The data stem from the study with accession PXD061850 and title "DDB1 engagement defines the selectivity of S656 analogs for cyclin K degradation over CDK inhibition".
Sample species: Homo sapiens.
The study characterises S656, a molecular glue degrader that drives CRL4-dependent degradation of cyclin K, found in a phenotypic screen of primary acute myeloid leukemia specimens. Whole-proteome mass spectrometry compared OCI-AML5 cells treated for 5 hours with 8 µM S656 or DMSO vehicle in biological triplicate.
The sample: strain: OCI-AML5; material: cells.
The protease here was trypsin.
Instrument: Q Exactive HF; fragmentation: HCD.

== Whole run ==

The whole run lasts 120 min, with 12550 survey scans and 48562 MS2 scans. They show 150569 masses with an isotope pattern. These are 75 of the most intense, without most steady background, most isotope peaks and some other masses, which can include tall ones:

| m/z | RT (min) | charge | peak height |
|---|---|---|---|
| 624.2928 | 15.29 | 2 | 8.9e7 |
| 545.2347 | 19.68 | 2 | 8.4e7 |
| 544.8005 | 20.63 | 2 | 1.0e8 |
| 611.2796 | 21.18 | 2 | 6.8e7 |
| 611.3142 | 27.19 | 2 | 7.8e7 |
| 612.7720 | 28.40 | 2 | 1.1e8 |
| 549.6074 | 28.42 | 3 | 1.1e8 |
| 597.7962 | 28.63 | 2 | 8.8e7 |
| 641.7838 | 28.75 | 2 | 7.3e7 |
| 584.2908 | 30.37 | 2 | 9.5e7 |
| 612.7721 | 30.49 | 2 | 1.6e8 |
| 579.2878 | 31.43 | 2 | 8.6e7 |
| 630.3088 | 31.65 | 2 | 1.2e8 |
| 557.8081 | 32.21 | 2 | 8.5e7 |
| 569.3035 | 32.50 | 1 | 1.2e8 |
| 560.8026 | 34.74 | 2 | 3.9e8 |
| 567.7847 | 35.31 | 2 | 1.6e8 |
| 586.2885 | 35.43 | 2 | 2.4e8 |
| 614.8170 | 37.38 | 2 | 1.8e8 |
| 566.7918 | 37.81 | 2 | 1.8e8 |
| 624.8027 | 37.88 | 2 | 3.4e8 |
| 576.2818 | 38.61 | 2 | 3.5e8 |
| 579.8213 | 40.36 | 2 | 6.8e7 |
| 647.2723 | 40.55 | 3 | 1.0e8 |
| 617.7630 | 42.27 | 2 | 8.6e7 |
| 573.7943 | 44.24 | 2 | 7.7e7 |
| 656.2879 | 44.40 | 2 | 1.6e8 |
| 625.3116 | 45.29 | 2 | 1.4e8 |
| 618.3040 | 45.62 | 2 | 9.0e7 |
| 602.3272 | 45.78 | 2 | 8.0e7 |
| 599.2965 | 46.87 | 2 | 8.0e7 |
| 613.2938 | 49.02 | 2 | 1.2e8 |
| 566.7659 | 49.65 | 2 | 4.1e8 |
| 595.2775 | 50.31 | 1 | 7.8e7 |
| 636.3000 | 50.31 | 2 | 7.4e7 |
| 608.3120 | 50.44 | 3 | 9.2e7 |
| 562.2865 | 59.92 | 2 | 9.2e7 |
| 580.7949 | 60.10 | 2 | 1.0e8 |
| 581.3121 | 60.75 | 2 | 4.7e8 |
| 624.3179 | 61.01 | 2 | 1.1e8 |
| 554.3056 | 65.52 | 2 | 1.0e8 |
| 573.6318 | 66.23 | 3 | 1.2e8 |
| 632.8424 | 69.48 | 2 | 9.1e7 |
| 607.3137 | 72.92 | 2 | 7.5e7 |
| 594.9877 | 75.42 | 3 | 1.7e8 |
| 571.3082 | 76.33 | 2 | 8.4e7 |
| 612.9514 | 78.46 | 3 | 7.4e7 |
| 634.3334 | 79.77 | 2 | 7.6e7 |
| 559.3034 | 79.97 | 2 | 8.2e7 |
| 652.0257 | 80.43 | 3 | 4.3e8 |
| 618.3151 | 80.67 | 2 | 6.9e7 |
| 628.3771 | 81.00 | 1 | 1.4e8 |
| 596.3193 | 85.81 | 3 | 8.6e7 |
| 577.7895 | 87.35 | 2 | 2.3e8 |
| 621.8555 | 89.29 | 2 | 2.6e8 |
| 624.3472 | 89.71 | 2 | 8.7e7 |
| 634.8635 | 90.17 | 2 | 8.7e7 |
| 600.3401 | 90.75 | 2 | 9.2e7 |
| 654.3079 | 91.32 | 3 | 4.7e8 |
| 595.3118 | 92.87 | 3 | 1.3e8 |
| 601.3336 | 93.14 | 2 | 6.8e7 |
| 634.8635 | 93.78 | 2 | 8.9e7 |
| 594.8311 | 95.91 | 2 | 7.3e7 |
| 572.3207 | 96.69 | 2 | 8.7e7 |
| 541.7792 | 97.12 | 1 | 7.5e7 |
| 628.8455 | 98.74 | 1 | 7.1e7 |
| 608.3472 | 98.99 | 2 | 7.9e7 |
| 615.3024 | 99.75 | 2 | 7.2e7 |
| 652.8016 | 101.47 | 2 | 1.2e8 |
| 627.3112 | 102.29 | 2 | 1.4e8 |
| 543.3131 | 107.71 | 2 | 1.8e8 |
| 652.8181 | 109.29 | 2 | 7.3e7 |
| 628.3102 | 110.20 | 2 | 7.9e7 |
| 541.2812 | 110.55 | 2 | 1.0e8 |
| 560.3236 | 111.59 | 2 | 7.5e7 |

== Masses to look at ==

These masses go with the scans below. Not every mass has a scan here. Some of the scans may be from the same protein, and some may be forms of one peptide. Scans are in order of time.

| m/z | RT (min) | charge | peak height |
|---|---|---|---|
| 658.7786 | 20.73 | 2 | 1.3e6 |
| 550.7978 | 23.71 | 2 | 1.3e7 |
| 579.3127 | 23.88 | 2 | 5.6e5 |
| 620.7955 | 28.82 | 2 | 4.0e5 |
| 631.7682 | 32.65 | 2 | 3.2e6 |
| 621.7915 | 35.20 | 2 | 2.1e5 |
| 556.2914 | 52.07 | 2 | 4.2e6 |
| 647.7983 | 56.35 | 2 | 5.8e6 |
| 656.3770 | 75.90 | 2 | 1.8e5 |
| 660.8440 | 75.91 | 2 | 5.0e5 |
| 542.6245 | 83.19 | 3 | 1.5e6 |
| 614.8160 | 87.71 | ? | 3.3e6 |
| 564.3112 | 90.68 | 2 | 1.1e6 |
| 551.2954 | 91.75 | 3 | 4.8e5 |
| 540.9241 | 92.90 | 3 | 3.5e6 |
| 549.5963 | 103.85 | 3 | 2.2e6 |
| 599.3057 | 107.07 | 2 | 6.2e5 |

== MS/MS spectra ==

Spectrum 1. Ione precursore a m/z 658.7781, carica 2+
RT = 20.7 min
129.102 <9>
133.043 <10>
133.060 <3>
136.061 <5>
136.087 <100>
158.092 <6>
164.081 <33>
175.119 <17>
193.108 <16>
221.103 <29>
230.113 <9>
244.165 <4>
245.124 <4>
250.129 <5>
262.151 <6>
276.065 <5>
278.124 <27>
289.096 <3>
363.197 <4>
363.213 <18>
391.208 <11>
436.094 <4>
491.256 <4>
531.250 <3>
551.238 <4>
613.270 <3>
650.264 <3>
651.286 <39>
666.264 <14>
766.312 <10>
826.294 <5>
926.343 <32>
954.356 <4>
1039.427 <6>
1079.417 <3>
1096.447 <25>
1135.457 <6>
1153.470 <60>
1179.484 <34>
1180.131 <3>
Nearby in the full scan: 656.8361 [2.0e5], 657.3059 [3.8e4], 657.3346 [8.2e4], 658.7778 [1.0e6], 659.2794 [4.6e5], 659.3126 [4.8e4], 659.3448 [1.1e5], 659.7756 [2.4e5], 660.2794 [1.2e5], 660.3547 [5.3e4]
Identified fragments: 175.119 -> y1, 262.151 -> y2, 363.197 -> y3, 491.256 -> y4, 651.286 -> y5, 766.312 -> y6, 926.343 -> y7, 1039.427 -> y8, 1096.447 -> y9, 1153.470 -> y10, 164.081 -> b1, 221.103 -> b2, 278.124 -> b3, 391.208 -> b4, 551.238 -> b5, 666.264 -> b6, 826.294 -> b7, 954.356 -> b8, 158.092 -> y1-NH3, 245.124 -> y2-NH3, 1079.417 -> y9-NH3, 1135.457 -> y10-H2O, 136.087 -> a1, 193.108 -> a2, 250.129 -> a3, 363.213 -> a4, 650.264 -> prec-NH3^2, 230.113 -> int QT, 276.065 -> int C[Carbamidomethyl]D, 289.096 -> int C[Carbamidomethyl]Q, 436.094 -> int C[Carbamidomethyl]DC[Carbamidomethyl], 133.043 -> Imm-C(cam)
Assignment: [Delta:H(2)C(2)]-HGGIC[Carbamidomethyl]DC[Carbamidomethyl]QTSR
How sure: 85%
Close rivals: none

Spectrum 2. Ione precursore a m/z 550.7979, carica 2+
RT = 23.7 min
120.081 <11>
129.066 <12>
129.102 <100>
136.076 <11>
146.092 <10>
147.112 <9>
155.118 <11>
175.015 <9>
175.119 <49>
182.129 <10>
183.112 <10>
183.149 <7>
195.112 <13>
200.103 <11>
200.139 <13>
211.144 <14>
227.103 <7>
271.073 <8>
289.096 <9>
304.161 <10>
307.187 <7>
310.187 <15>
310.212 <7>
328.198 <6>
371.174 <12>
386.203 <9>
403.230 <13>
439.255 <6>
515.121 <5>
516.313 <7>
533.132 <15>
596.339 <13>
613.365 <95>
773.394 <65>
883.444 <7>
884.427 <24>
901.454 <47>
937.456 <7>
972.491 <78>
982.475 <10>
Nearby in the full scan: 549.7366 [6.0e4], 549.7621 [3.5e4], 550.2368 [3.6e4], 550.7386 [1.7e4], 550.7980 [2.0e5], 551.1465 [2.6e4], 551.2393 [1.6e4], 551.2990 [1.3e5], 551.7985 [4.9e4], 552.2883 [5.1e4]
Identified fragments: 175.119 -> y1, 304.161 -> y2, 403.230 -> y3, 516.313 -> y4, 613.365 -> y5, 307.187 -> y5^2, 773.394 -> y6, 901.454 -> y7, 972.491 -> y8, 200.139 -> b2, 328.198 -> b3, 386.203 -> y3-NH3, 596.339 -> y5-NH3, 883.444 -> y7-H2O, 884.427 -> y7-NH3, 182.129 -> b2-H2O, 183.112 -> b2-NH3, 310.187 -> b3-H2O, 183.149 -> int PI-CO, 200.103 -> int AQ, 211.144 -> int PI, 289.096 -> int QC[Carbamidomethyl], 310.212 -> int PIV, 371.174 -> int C[Carbamidomethyl]PI, 439.255 -> int PIVE
Assignment: KAQC[Carbamidomethyl]PIVER
How sure: 99%
Close rivals: none

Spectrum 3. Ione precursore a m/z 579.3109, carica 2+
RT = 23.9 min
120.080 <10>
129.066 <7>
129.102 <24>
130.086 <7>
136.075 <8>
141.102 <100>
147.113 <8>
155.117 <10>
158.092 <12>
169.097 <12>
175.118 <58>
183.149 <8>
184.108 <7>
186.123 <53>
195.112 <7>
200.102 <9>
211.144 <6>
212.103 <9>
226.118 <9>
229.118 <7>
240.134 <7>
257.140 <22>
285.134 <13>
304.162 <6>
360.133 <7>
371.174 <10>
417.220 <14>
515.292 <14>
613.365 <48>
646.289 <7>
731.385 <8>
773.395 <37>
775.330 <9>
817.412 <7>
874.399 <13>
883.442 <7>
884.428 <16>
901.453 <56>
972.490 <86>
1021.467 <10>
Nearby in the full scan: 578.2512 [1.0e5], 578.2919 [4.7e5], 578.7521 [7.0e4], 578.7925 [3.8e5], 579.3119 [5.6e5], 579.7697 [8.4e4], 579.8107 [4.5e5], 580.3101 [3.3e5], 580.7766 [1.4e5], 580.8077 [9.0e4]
Against scan 2, this peptide measures about 57.03 Da heavier. The peaks in common include that scan's y1, y2, y5, y6, y7 and y8.
Identified fragments: 175.118 -> y1, 304.162 -> y2, 613.365 -> y5, 773.395 -> y6, 901.453 -> y7, 972.490 -> y8, 186.123 -> b1, 158.092 -> y1-NH3, 883.442 -> y7-H2O, 884.428 -> y7-NH3, 240.134 -> b2-NH3, 183.149 -> int PI-CO, 200.102 -> int AQ, 211.144 -> int PI, 229.118 -> int VE, 360.133 -> int AQC[Carbamidomethyl], 371.174 -> int C[Carbamidomethyl]PI
Assignment: [Carbamidomethyl]-KAQC[Carbamidomethyl]PIVER
How sure: 85%
Close rivals: K[Carbamidomethyl]AQC[Carbamidomethyl]PIVER (5%)
The peaks do not settle the modification site.

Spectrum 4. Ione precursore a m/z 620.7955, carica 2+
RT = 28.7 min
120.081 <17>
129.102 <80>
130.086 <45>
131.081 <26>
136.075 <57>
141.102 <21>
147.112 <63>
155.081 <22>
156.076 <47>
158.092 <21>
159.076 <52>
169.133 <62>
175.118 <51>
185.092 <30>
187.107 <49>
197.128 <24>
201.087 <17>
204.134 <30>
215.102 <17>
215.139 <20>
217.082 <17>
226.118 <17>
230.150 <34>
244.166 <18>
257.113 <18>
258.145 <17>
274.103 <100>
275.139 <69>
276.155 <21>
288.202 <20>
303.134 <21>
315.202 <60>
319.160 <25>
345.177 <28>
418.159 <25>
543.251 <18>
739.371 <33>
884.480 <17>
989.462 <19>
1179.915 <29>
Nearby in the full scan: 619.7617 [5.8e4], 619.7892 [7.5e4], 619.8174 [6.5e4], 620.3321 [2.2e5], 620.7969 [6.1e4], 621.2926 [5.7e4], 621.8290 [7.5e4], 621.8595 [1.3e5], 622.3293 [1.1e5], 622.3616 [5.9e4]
Identified fragments: 156.076 -> y1, 543.251 -> y6, 739.371 -> y8, 159.076 -> b2, 274.103 -> b3, 131.081 -> a2, 258.145 -> int VSA, 345.177 -> int VSAS
Assignment: SADVEPVSASAAH
How sure: 70%
Close rivals: none

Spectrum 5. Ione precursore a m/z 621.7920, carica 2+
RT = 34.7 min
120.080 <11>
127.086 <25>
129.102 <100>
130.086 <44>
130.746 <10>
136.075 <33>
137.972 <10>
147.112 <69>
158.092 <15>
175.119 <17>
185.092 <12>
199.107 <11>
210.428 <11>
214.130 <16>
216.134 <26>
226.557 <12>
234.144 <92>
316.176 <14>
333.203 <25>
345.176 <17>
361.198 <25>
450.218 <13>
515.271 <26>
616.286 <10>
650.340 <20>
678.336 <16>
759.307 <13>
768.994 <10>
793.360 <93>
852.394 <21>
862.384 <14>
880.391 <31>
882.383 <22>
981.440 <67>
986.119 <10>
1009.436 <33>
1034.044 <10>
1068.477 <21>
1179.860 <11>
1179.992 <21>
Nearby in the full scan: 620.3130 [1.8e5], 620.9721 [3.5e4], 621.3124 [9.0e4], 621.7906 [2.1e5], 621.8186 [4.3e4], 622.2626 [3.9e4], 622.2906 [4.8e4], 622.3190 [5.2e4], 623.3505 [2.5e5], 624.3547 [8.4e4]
Identified fragments: 147.112 -> y1, 234.144 -> y2, 450.218 -> y4, 882.383 -> y8, 214.130 -> b1, 361.198 -> b2, 515.271 -> b4, 678.336 -> b5, 793.360 -> b6, 880.391 -> b7, 1009.436 -> b8, 129.102 -> y1-H2O, 130.086 -> y1-NH3, 216.134 -> y2-H2O, 345.176 -> y3-H2O, 862.384 -> b7-H2O, 333.203 -> a2, 650.340 -> a5, 852.394 -> a7, 981.440 -> a8, 120.080 -> Imm-F, 136.075 -> Imm-Y
Assignment: [Carbamidomethyl]-RFPGYDSESK
How sure: 90%
Close rivals: none

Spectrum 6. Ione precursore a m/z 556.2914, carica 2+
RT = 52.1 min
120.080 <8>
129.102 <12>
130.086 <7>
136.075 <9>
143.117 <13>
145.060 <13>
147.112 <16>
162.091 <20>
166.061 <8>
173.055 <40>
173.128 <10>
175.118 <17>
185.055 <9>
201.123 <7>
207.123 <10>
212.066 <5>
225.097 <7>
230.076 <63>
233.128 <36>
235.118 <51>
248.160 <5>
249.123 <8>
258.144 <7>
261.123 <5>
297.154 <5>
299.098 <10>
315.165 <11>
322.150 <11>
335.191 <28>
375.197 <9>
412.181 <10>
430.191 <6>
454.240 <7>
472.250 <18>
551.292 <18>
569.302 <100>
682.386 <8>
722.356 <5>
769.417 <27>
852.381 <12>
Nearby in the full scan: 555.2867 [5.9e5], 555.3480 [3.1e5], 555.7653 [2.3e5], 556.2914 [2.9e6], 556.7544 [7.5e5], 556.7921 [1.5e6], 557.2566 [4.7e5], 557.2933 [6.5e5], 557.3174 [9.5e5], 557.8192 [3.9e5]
Identified fragments: 147.112 -> y1, 248.160 -> y2, 335.191 -> y3, 472.250 -> y4, 569.302 -> y5, 682.386 -> y6, 769.417 -> y7, 173.055 -> b2, 230.076 -> b3, 430.191 -> b5, 129.102 -> y1-H2O, 130.086 -> y1-NH3, 454.240 -> y4-H2O, 551.292 -> y5-H2O, 212.066 -> b3-H2O, 412.181 -> b5-H2O, 145.060 -> a2, 173.128 -> int LS-CO, 201.123 -> int LS, 207.123 -> int PH-CO, 225.097 -> int HS, 235.118 -> int PH, 258.144 -> int GLS, 315.165 -> int GGLS, 322.150 -> int PHS
Assignment: DGGLSIPHSTK
How sure: 99%
Close rivals: none

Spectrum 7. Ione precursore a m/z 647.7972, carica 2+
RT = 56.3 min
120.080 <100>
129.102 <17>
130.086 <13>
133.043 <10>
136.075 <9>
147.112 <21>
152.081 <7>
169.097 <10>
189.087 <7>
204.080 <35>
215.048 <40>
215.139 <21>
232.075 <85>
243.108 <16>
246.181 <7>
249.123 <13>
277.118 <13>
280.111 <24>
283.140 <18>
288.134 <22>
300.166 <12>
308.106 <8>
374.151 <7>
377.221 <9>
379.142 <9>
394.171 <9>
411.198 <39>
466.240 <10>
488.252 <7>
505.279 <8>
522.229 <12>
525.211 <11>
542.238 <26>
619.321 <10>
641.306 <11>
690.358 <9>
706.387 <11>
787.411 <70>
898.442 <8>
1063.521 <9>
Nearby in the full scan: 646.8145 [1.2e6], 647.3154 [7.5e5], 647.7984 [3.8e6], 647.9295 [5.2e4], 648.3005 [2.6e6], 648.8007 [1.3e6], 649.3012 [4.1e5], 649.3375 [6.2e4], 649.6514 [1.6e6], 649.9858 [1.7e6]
Identified fragments: 706.387 -> y6, 189.087 -> a2, 120.080 -> Imm-F
Assignment: SENEEFVEVGR
How sure: 60%
Close rivals: MTTETGPDSEVK (5%)
Another sequence also explains some of the peaks.

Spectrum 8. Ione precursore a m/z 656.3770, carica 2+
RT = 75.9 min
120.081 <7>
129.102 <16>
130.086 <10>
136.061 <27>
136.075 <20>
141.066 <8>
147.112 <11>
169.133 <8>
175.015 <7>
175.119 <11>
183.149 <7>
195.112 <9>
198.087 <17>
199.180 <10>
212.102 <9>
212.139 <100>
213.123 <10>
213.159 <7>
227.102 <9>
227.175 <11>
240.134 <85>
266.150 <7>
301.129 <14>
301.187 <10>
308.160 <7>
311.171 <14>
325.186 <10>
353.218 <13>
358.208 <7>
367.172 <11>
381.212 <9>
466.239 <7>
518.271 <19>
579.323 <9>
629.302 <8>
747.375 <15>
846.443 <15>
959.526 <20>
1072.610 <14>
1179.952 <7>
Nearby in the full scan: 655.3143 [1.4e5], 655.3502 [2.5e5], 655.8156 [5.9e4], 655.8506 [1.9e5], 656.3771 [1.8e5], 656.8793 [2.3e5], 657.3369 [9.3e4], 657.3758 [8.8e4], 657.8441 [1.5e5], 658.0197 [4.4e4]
Identified fragments: 147.112 -> y1, 381.212 -> y3, 518.271 -> y4, 747.375 -> y6, 846.443 -> y7, 959.526 -> y8, 1072.610 -> y9, 141.066 -> b1, 240.134 -> b2, 353.218 -> b3, 129.102 -> y1-H2O, 130.086 -> y1-NH3, 629.302 -> y5-NH3, 212.139 -> a2, 199.180 -> int LL-CO, 213.159 -> int VL, 227.175 -> int LL, 301.129 -> int HY, 367.172 -> int TQH, 466.239 -> int VTQH, 136.075 -> Imm-Y
Assignment: [Delta:H(2)C(2)]-NVLLVTQHYAK
How sure: 85%
Close rivals: none

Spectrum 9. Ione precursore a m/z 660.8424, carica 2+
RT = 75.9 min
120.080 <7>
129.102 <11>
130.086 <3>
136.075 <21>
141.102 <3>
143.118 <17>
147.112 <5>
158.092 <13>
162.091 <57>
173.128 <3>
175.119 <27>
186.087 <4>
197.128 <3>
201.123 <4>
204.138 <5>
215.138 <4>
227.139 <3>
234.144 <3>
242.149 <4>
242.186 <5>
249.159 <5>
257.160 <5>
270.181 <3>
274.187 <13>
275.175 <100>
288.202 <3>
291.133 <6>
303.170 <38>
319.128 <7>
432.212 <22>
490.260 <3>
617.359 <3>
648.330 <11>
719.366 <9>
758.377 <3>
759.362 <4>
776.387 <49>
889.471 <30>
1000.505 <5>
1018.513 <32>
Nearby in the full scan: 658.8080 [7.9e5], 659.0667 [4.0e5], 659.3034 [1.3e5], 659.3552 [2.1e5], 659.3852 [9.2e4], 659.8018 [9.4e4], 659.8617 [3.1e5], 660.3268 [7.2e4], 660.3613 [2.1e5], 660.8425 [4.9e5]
Identified fragments: 175.119 -> y1, 274.187 -> y2, 490.260 -> y4, 648.330 -> y6, 719.366 -> y7, 776.387 -> y8, 889.471 -> y9, 1018.513 -> y10, 303.170 -> b2, 432.212 -> b3, 158.092 -> y1-NH3, 257.160 -> y2-NH3, 758.377 -> y8-H2O, 759.362 -> y8-NH3, 1000.505 -> y10-H2O, 275.175 -> a2, 186.087 -> int GAG, 242.149 -> int IGA, 136.075 -> Imm-Y
Assignment: [Delta:H(2)C(2)]-LYEIGAGTSEVR
How sure: 85%
Close rivals: none

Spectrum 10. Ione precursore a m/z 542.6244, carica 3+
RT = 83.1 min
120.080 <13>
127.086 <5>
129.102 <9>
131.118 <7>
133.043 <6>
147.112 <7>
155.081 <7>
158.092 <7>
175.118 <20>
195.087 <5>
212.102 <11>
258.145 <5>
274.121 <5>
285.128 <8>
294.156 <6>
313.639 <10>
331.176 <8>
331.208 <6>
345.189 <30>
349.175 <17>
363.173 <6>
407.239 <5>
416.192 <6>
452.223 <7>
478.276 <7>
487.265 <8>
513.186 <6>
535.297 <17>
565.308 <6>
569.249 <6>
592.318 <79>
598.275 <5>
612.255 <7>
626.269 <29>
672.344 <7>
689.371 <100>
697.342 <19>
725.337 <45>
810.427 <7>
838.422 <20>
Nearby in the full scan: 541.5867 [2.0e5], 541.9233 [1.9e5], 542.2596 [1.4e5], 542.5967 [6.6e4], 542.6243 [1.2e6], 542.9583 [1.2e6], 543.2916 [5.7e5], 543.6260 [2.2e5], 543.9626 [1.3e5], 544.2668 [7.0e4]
Identified fragments: 175.118 -> y1, 331.208 -> y3, 478.276 -> y4, 535.297 -> y5, 592.318 -> y6, 689.371 -> y7, 345.189 -> y7^2, 274.121 -> b2, 569.249 -> b5, 285.128 -> b5^2, 626.269 -> b6, 313.639 -> b6^2, 725.337 -> b7, 363.173 -> b7^2, 838.422 -> b8, 158.092 -> y1-NH3, 672.344 -> y7-NH3, 598.275 -> a6, 697.342 -> a7, 810.427 -> a8, 127.086 -> int PG-CO, 155.081 -> int PG, 195.087 -> int HG, 212.102 -> int PGG, 294.156 -> int HGV, 407.239 -> int HGVL, 416.192 -> int PGGFG, 120.080 -> Imm-F, 133.043 -> Imm-C(cam)
Assignment: LC[Carbamidomethyl]SAHGVLVPGGFGVR
How sure: 99%
Close rivals: none

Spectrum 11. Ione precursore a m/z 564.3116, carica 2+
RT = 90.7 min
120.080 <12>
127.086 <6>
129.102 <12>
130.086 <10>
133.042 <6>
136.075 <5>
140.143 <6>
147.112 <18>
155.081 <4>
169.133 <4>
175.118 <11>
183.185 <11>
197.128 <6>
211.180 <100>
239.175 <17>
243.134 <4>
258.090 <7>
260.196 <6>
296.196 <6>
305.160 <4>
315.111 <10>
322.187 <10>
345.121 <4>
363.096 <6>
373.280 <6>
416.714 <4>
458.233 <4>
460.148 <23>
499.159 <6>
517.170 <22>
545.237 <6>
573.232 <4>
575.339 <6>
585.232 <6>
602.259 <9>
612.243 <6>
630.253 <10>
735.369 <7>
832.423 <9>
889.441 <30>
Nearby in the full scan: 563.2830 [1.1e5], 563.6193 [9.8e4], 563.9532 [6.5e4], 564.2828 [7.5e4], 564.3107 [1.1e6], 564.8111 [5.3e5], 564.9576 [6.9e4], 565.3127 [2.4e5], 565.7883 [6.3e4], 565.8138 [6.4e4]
Identified fragments: 147.112 -> y1, 260.196 -> y2, 373.280 -> y3, 575.339 -> y5, 735.369 -> y6, 832.423 -> y7, 416.714 -> y7^2, 889.441 -> y8, 239.175 -> b2, 296.196 -> b3, 129.102 -> y1-H2O, 130.086 -> y1-NH3, 211.180 -> a2, 127.086 -> int GP-CO, 155.081 -> int GP, 258.090 -> int PC[Carbamidomethyl], 315.111 -> int GPC[Carbamidomethyl], 345.121 -> int PC[Carbamidomethyl]S, 363.096 -> int C[Carbamidomethyl]SD, 460.148 -> int PC[Carbamidomethyl]SD, 573.232 -> int PC[Carbamidomethyl]SDI, 133.042 -> Imm-C(cam)
Assignment: [Delta:H(2)C(2)]-VLGPC[Carbamidomethyl]SDILK
How sure: 80%
Close rivals: none

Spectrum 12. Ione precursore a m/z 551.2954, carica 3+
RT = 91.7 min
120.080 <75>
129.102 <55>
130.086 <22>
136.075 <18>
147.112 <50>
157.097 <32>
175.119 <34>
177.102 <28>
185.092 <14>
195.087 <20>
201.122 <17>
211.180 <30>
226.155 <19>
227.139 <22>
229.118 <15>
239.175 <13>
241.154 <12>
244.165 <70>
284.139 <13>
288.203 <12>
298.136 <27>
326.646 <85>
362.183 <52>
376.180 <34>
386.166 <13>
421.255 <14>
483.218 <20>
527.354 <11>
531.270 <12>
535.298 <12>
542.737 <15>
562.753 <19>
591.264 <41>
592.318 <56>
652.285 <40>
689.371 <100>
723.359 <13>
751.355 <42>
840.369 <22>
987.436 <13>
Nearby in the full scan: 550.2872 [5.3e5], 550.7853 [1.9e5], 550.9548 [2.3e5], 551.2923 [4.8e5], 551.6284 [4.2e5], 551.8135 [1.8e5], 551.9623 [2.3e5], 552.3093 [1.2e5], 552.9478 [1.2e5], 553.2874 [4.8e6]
Identified fragments: 175.119 -> y1, 535.298 -> y5, 592.318 -> y6, 689.371 -> y7, 298.136 -> b5^2, 652.285 -> b6, 326.646 -> b6^2, 751.355 -> b7, 376.180 -> b7^2, 723.359 -> a7, 129.102 -> int GV-CO, 157.097 -> int GV, 195.087 -> int HG, 120.080 -> Imm-F
Assignment: [Delta:H(2)C(2)]-LC[Carbamidomethyl]SAHGVLVPGGFGVR
How sure: 40%
Close rivals: none

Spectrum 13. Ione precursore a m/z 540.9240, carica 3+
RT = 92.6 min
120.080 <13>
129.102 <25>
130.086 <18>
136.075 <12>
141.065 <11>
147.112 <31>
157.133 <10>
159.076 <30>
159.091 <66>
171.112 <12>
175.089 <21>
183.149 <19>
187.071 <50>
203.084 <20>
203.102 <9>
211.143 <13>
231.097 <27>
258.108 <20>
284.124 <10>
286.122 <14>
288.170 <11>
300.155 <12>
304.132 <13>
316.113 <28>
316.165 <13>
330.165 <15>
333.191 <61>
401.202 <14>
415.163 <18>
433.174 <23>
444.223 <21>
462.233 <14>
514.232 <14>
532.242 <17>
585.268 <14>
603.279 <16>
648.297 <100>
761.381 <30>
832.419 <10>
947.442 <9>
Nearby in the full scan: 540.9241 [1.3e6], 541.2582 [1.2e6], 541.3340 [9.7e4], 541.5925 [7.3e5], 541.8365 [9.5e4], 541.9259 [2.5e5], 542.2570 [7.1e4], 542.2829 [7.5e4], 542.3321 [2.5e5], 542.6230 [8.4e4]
Identified fragments: 147.112 -> y1, 333.191 -> y2, 462.233 -> y3, 648.297 -> y5, 761.381 -> y6, 832.419 -> y7, 947.442 -> y8, 203.084 -> b2, 304.132 -> b3, 433.174 -> b4, 532.242 -> b5, 603.279 -> b6, 129.102 -> y1-H2O, 130.086 -> y1-NH3, 316.165 -> y2-NH3, 444.223 -> y3-H2O, 286.122 -> b3-H2O, 415.163 -> b4-H2O, 514.232 -> b5-H2O, 585.268 -> b6-H2O, 175.089 -> a2, 159.076 -> int AD-CO, 171.112 -> int VA, 187.071 -> int AD, 203.102 -> int TE-CO, 231.097 -> int TE, 258.108 -> int AAD, 300.155 -> int EVA, 316.113 -> int GEE, 330.165 -> int TEV, 401.202 -> int ATEV, 159.091 -> Imm-W
Assignment: MATEVAADALGEEWK
How sure: 99%
Close rivals: none

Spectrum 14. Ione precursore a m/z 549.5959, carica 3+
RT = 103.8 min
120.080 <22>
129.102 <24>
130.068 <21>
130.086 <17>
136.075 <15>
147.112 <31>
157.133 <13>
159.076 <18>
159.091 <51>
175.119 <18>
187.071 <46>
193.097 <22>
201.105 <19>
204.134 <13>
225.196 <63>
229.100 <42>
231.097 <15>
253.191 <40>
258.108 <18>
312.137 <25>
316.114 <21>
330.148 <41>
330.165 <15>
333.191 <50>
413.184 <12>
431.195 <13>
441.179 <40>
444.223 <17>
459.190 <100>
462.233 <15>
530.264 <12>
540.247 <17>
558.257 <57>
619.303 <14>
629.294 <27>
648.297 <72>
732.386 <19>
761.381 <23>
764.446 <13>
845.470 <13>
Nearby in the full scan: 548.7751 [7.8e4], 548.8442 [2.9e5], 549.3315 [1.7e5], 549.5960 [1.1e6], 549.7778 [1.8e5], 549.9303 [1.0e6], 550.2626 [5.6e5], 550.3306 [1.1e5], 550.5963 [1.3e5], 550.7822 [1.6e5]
Against scan 13, the neutral mass is about 26.02 Da heavier. Shared peaks include scan 13's y1, y2, y3, y5 and y6. Moved by the same mass: scan 13's b2 to 229.100, b3 to 330.148, b4 to 459.190, b5 to 558.257, b6 to 629.294.
Identified fragments: 147.112 -> y1, 333.191 -> y2, 462.233 -> y3, 648.297 -> y5, 761.381 -> y6, 229.100 -> b2, 330.148 -> b3, 459.190 -> b4, 558.257 -> b5, 629.294 -> b6, 129.102 -> y1-H2O, 130.086 -> y1-NH3, 444.223 -> y3-H2O, 312.137 -> b3-H2O, 441.179 -> b4-H2O, 540.247 -> b5-H2O, 130.068 -> a1, 201.105 -> a2, 431.195 -> a4, 530.264 -> a5, 159.076 -> int AD-CO, 187.071 -> int AD, 231.097 -> int TE, 258.108 -> int AAD, 316.114 -> int GEE, 330.165 -> int TEV, 159.091 -> Imm-W
Assignment: [Delta:H(2)C(2)]-MATEVAADALGEEWK
How sure: 90%
Close rivals: none

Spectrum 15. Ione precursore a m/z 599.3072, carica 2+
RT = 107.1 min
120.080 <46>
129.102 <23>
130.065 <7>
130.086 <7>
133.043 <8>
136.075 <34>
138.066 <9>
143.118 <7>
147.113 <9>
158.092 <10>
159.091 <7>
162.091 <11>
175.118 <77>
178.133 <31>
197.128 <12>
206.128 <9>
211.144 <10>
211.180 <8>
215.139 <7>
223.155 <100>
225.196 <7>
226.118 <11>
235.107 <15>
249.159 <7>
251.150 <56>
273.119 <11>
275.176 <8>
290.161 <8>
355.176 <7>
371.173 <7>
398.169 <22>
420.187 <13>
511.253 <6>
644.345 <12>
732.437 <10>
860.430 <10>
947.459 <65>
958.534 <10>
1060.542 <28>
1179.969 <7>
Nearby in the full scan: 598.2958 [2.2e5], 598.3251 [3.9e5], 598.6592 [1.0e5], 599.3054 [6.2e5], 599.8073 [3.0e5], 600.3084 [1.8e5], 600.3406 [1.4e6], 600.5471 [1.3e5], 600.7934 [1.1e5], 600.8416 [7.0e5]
Identified fragments: 175.118 -> y1, 860.430 -> y6, 947.459 -> y7, 1060.542 -> y8, 251.150 -> b2, 158.092 -> y1-NH3, 273.119 -> y2-NH3, 420.187 -> y3-NH3, 223.155 -> a2, 235.107 -> int SF, 398.169 -> int SFY, 511.253 -> int LSFY, 120.080 -> Imm-F, 136.075 -> Imm-Y
Assignment: HLSFYIFDR
How sure: 99%
Close rivals: none

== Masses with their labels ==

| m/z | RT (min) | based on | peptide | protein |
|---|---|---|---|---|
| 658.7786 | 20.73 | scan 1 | [Delta:H(2)C(2)]-HGGIC[Carbamidomethyl]DC[Carbamidomethyl]QTSR | PMPCA |
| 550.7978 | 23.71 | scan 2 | KAQC[Carbamidomethyl]PIVER | RPS5 |
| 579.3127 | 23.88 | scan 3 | [Carbamidomethyl]-KAQC[Carbamidomethyl]PIVER (site uncertain) | RPS5 |
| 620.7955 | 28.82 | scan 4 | SADVEPVSASAAH (uncertain) | RASA3, if the peptide is right |
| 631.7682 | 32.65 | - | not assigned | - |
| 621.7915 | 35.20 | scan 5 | [Carbamidomethyl]-RFPGYDSESK | RPL5 |
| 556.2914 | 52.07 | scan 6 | DGGLSIPHSTK | RPL5 |
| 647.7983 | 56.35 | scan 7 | SENEEFVEVGR (uncertain) | PRKAR1A, if the peptide is right |
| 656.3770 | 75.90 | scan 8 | [Delta:H(2)C(2)]-NVLLVTQHYAK | SYK |
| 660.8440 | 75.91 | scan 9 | [Delta:H(2)C(2)]-LYEIGAGTSEVR | IVD |
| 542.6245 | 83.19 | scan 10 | LC[Carbamidomethyl]SAHGVLVPGGFGVR | CTPS1 |
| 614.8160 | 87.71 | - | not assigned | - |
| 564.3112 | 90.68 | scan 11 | [Delta:H(2)C(2)]-VLGPC[Carbamidomethyl]SDILK (uncertain) | PRKAR1A, if the peptide is right |
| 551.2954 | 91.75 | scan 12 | [Delta:H(2)C(2)]-LC[Carbamidomethyl]SAHGVLVPGGFGVR (only a guess) | CTPS1, if the peptide is right |
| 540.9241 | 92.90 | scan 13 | MATEVAADALGEEWK | RPS6 |
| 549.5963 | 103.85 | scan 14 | [Delta:H(2)C(2)]-MATEVAADALGEEWK | RPS6 |
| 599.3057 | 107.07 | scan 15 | HLSFYIFDR | RASA3 |

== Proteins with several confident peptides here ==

- Scans 5 and 6: 2 peptides of Large ribosomal subunit protein uL18 (RPL5, P46777). These scans cover residues 168-188 of its 297 residues.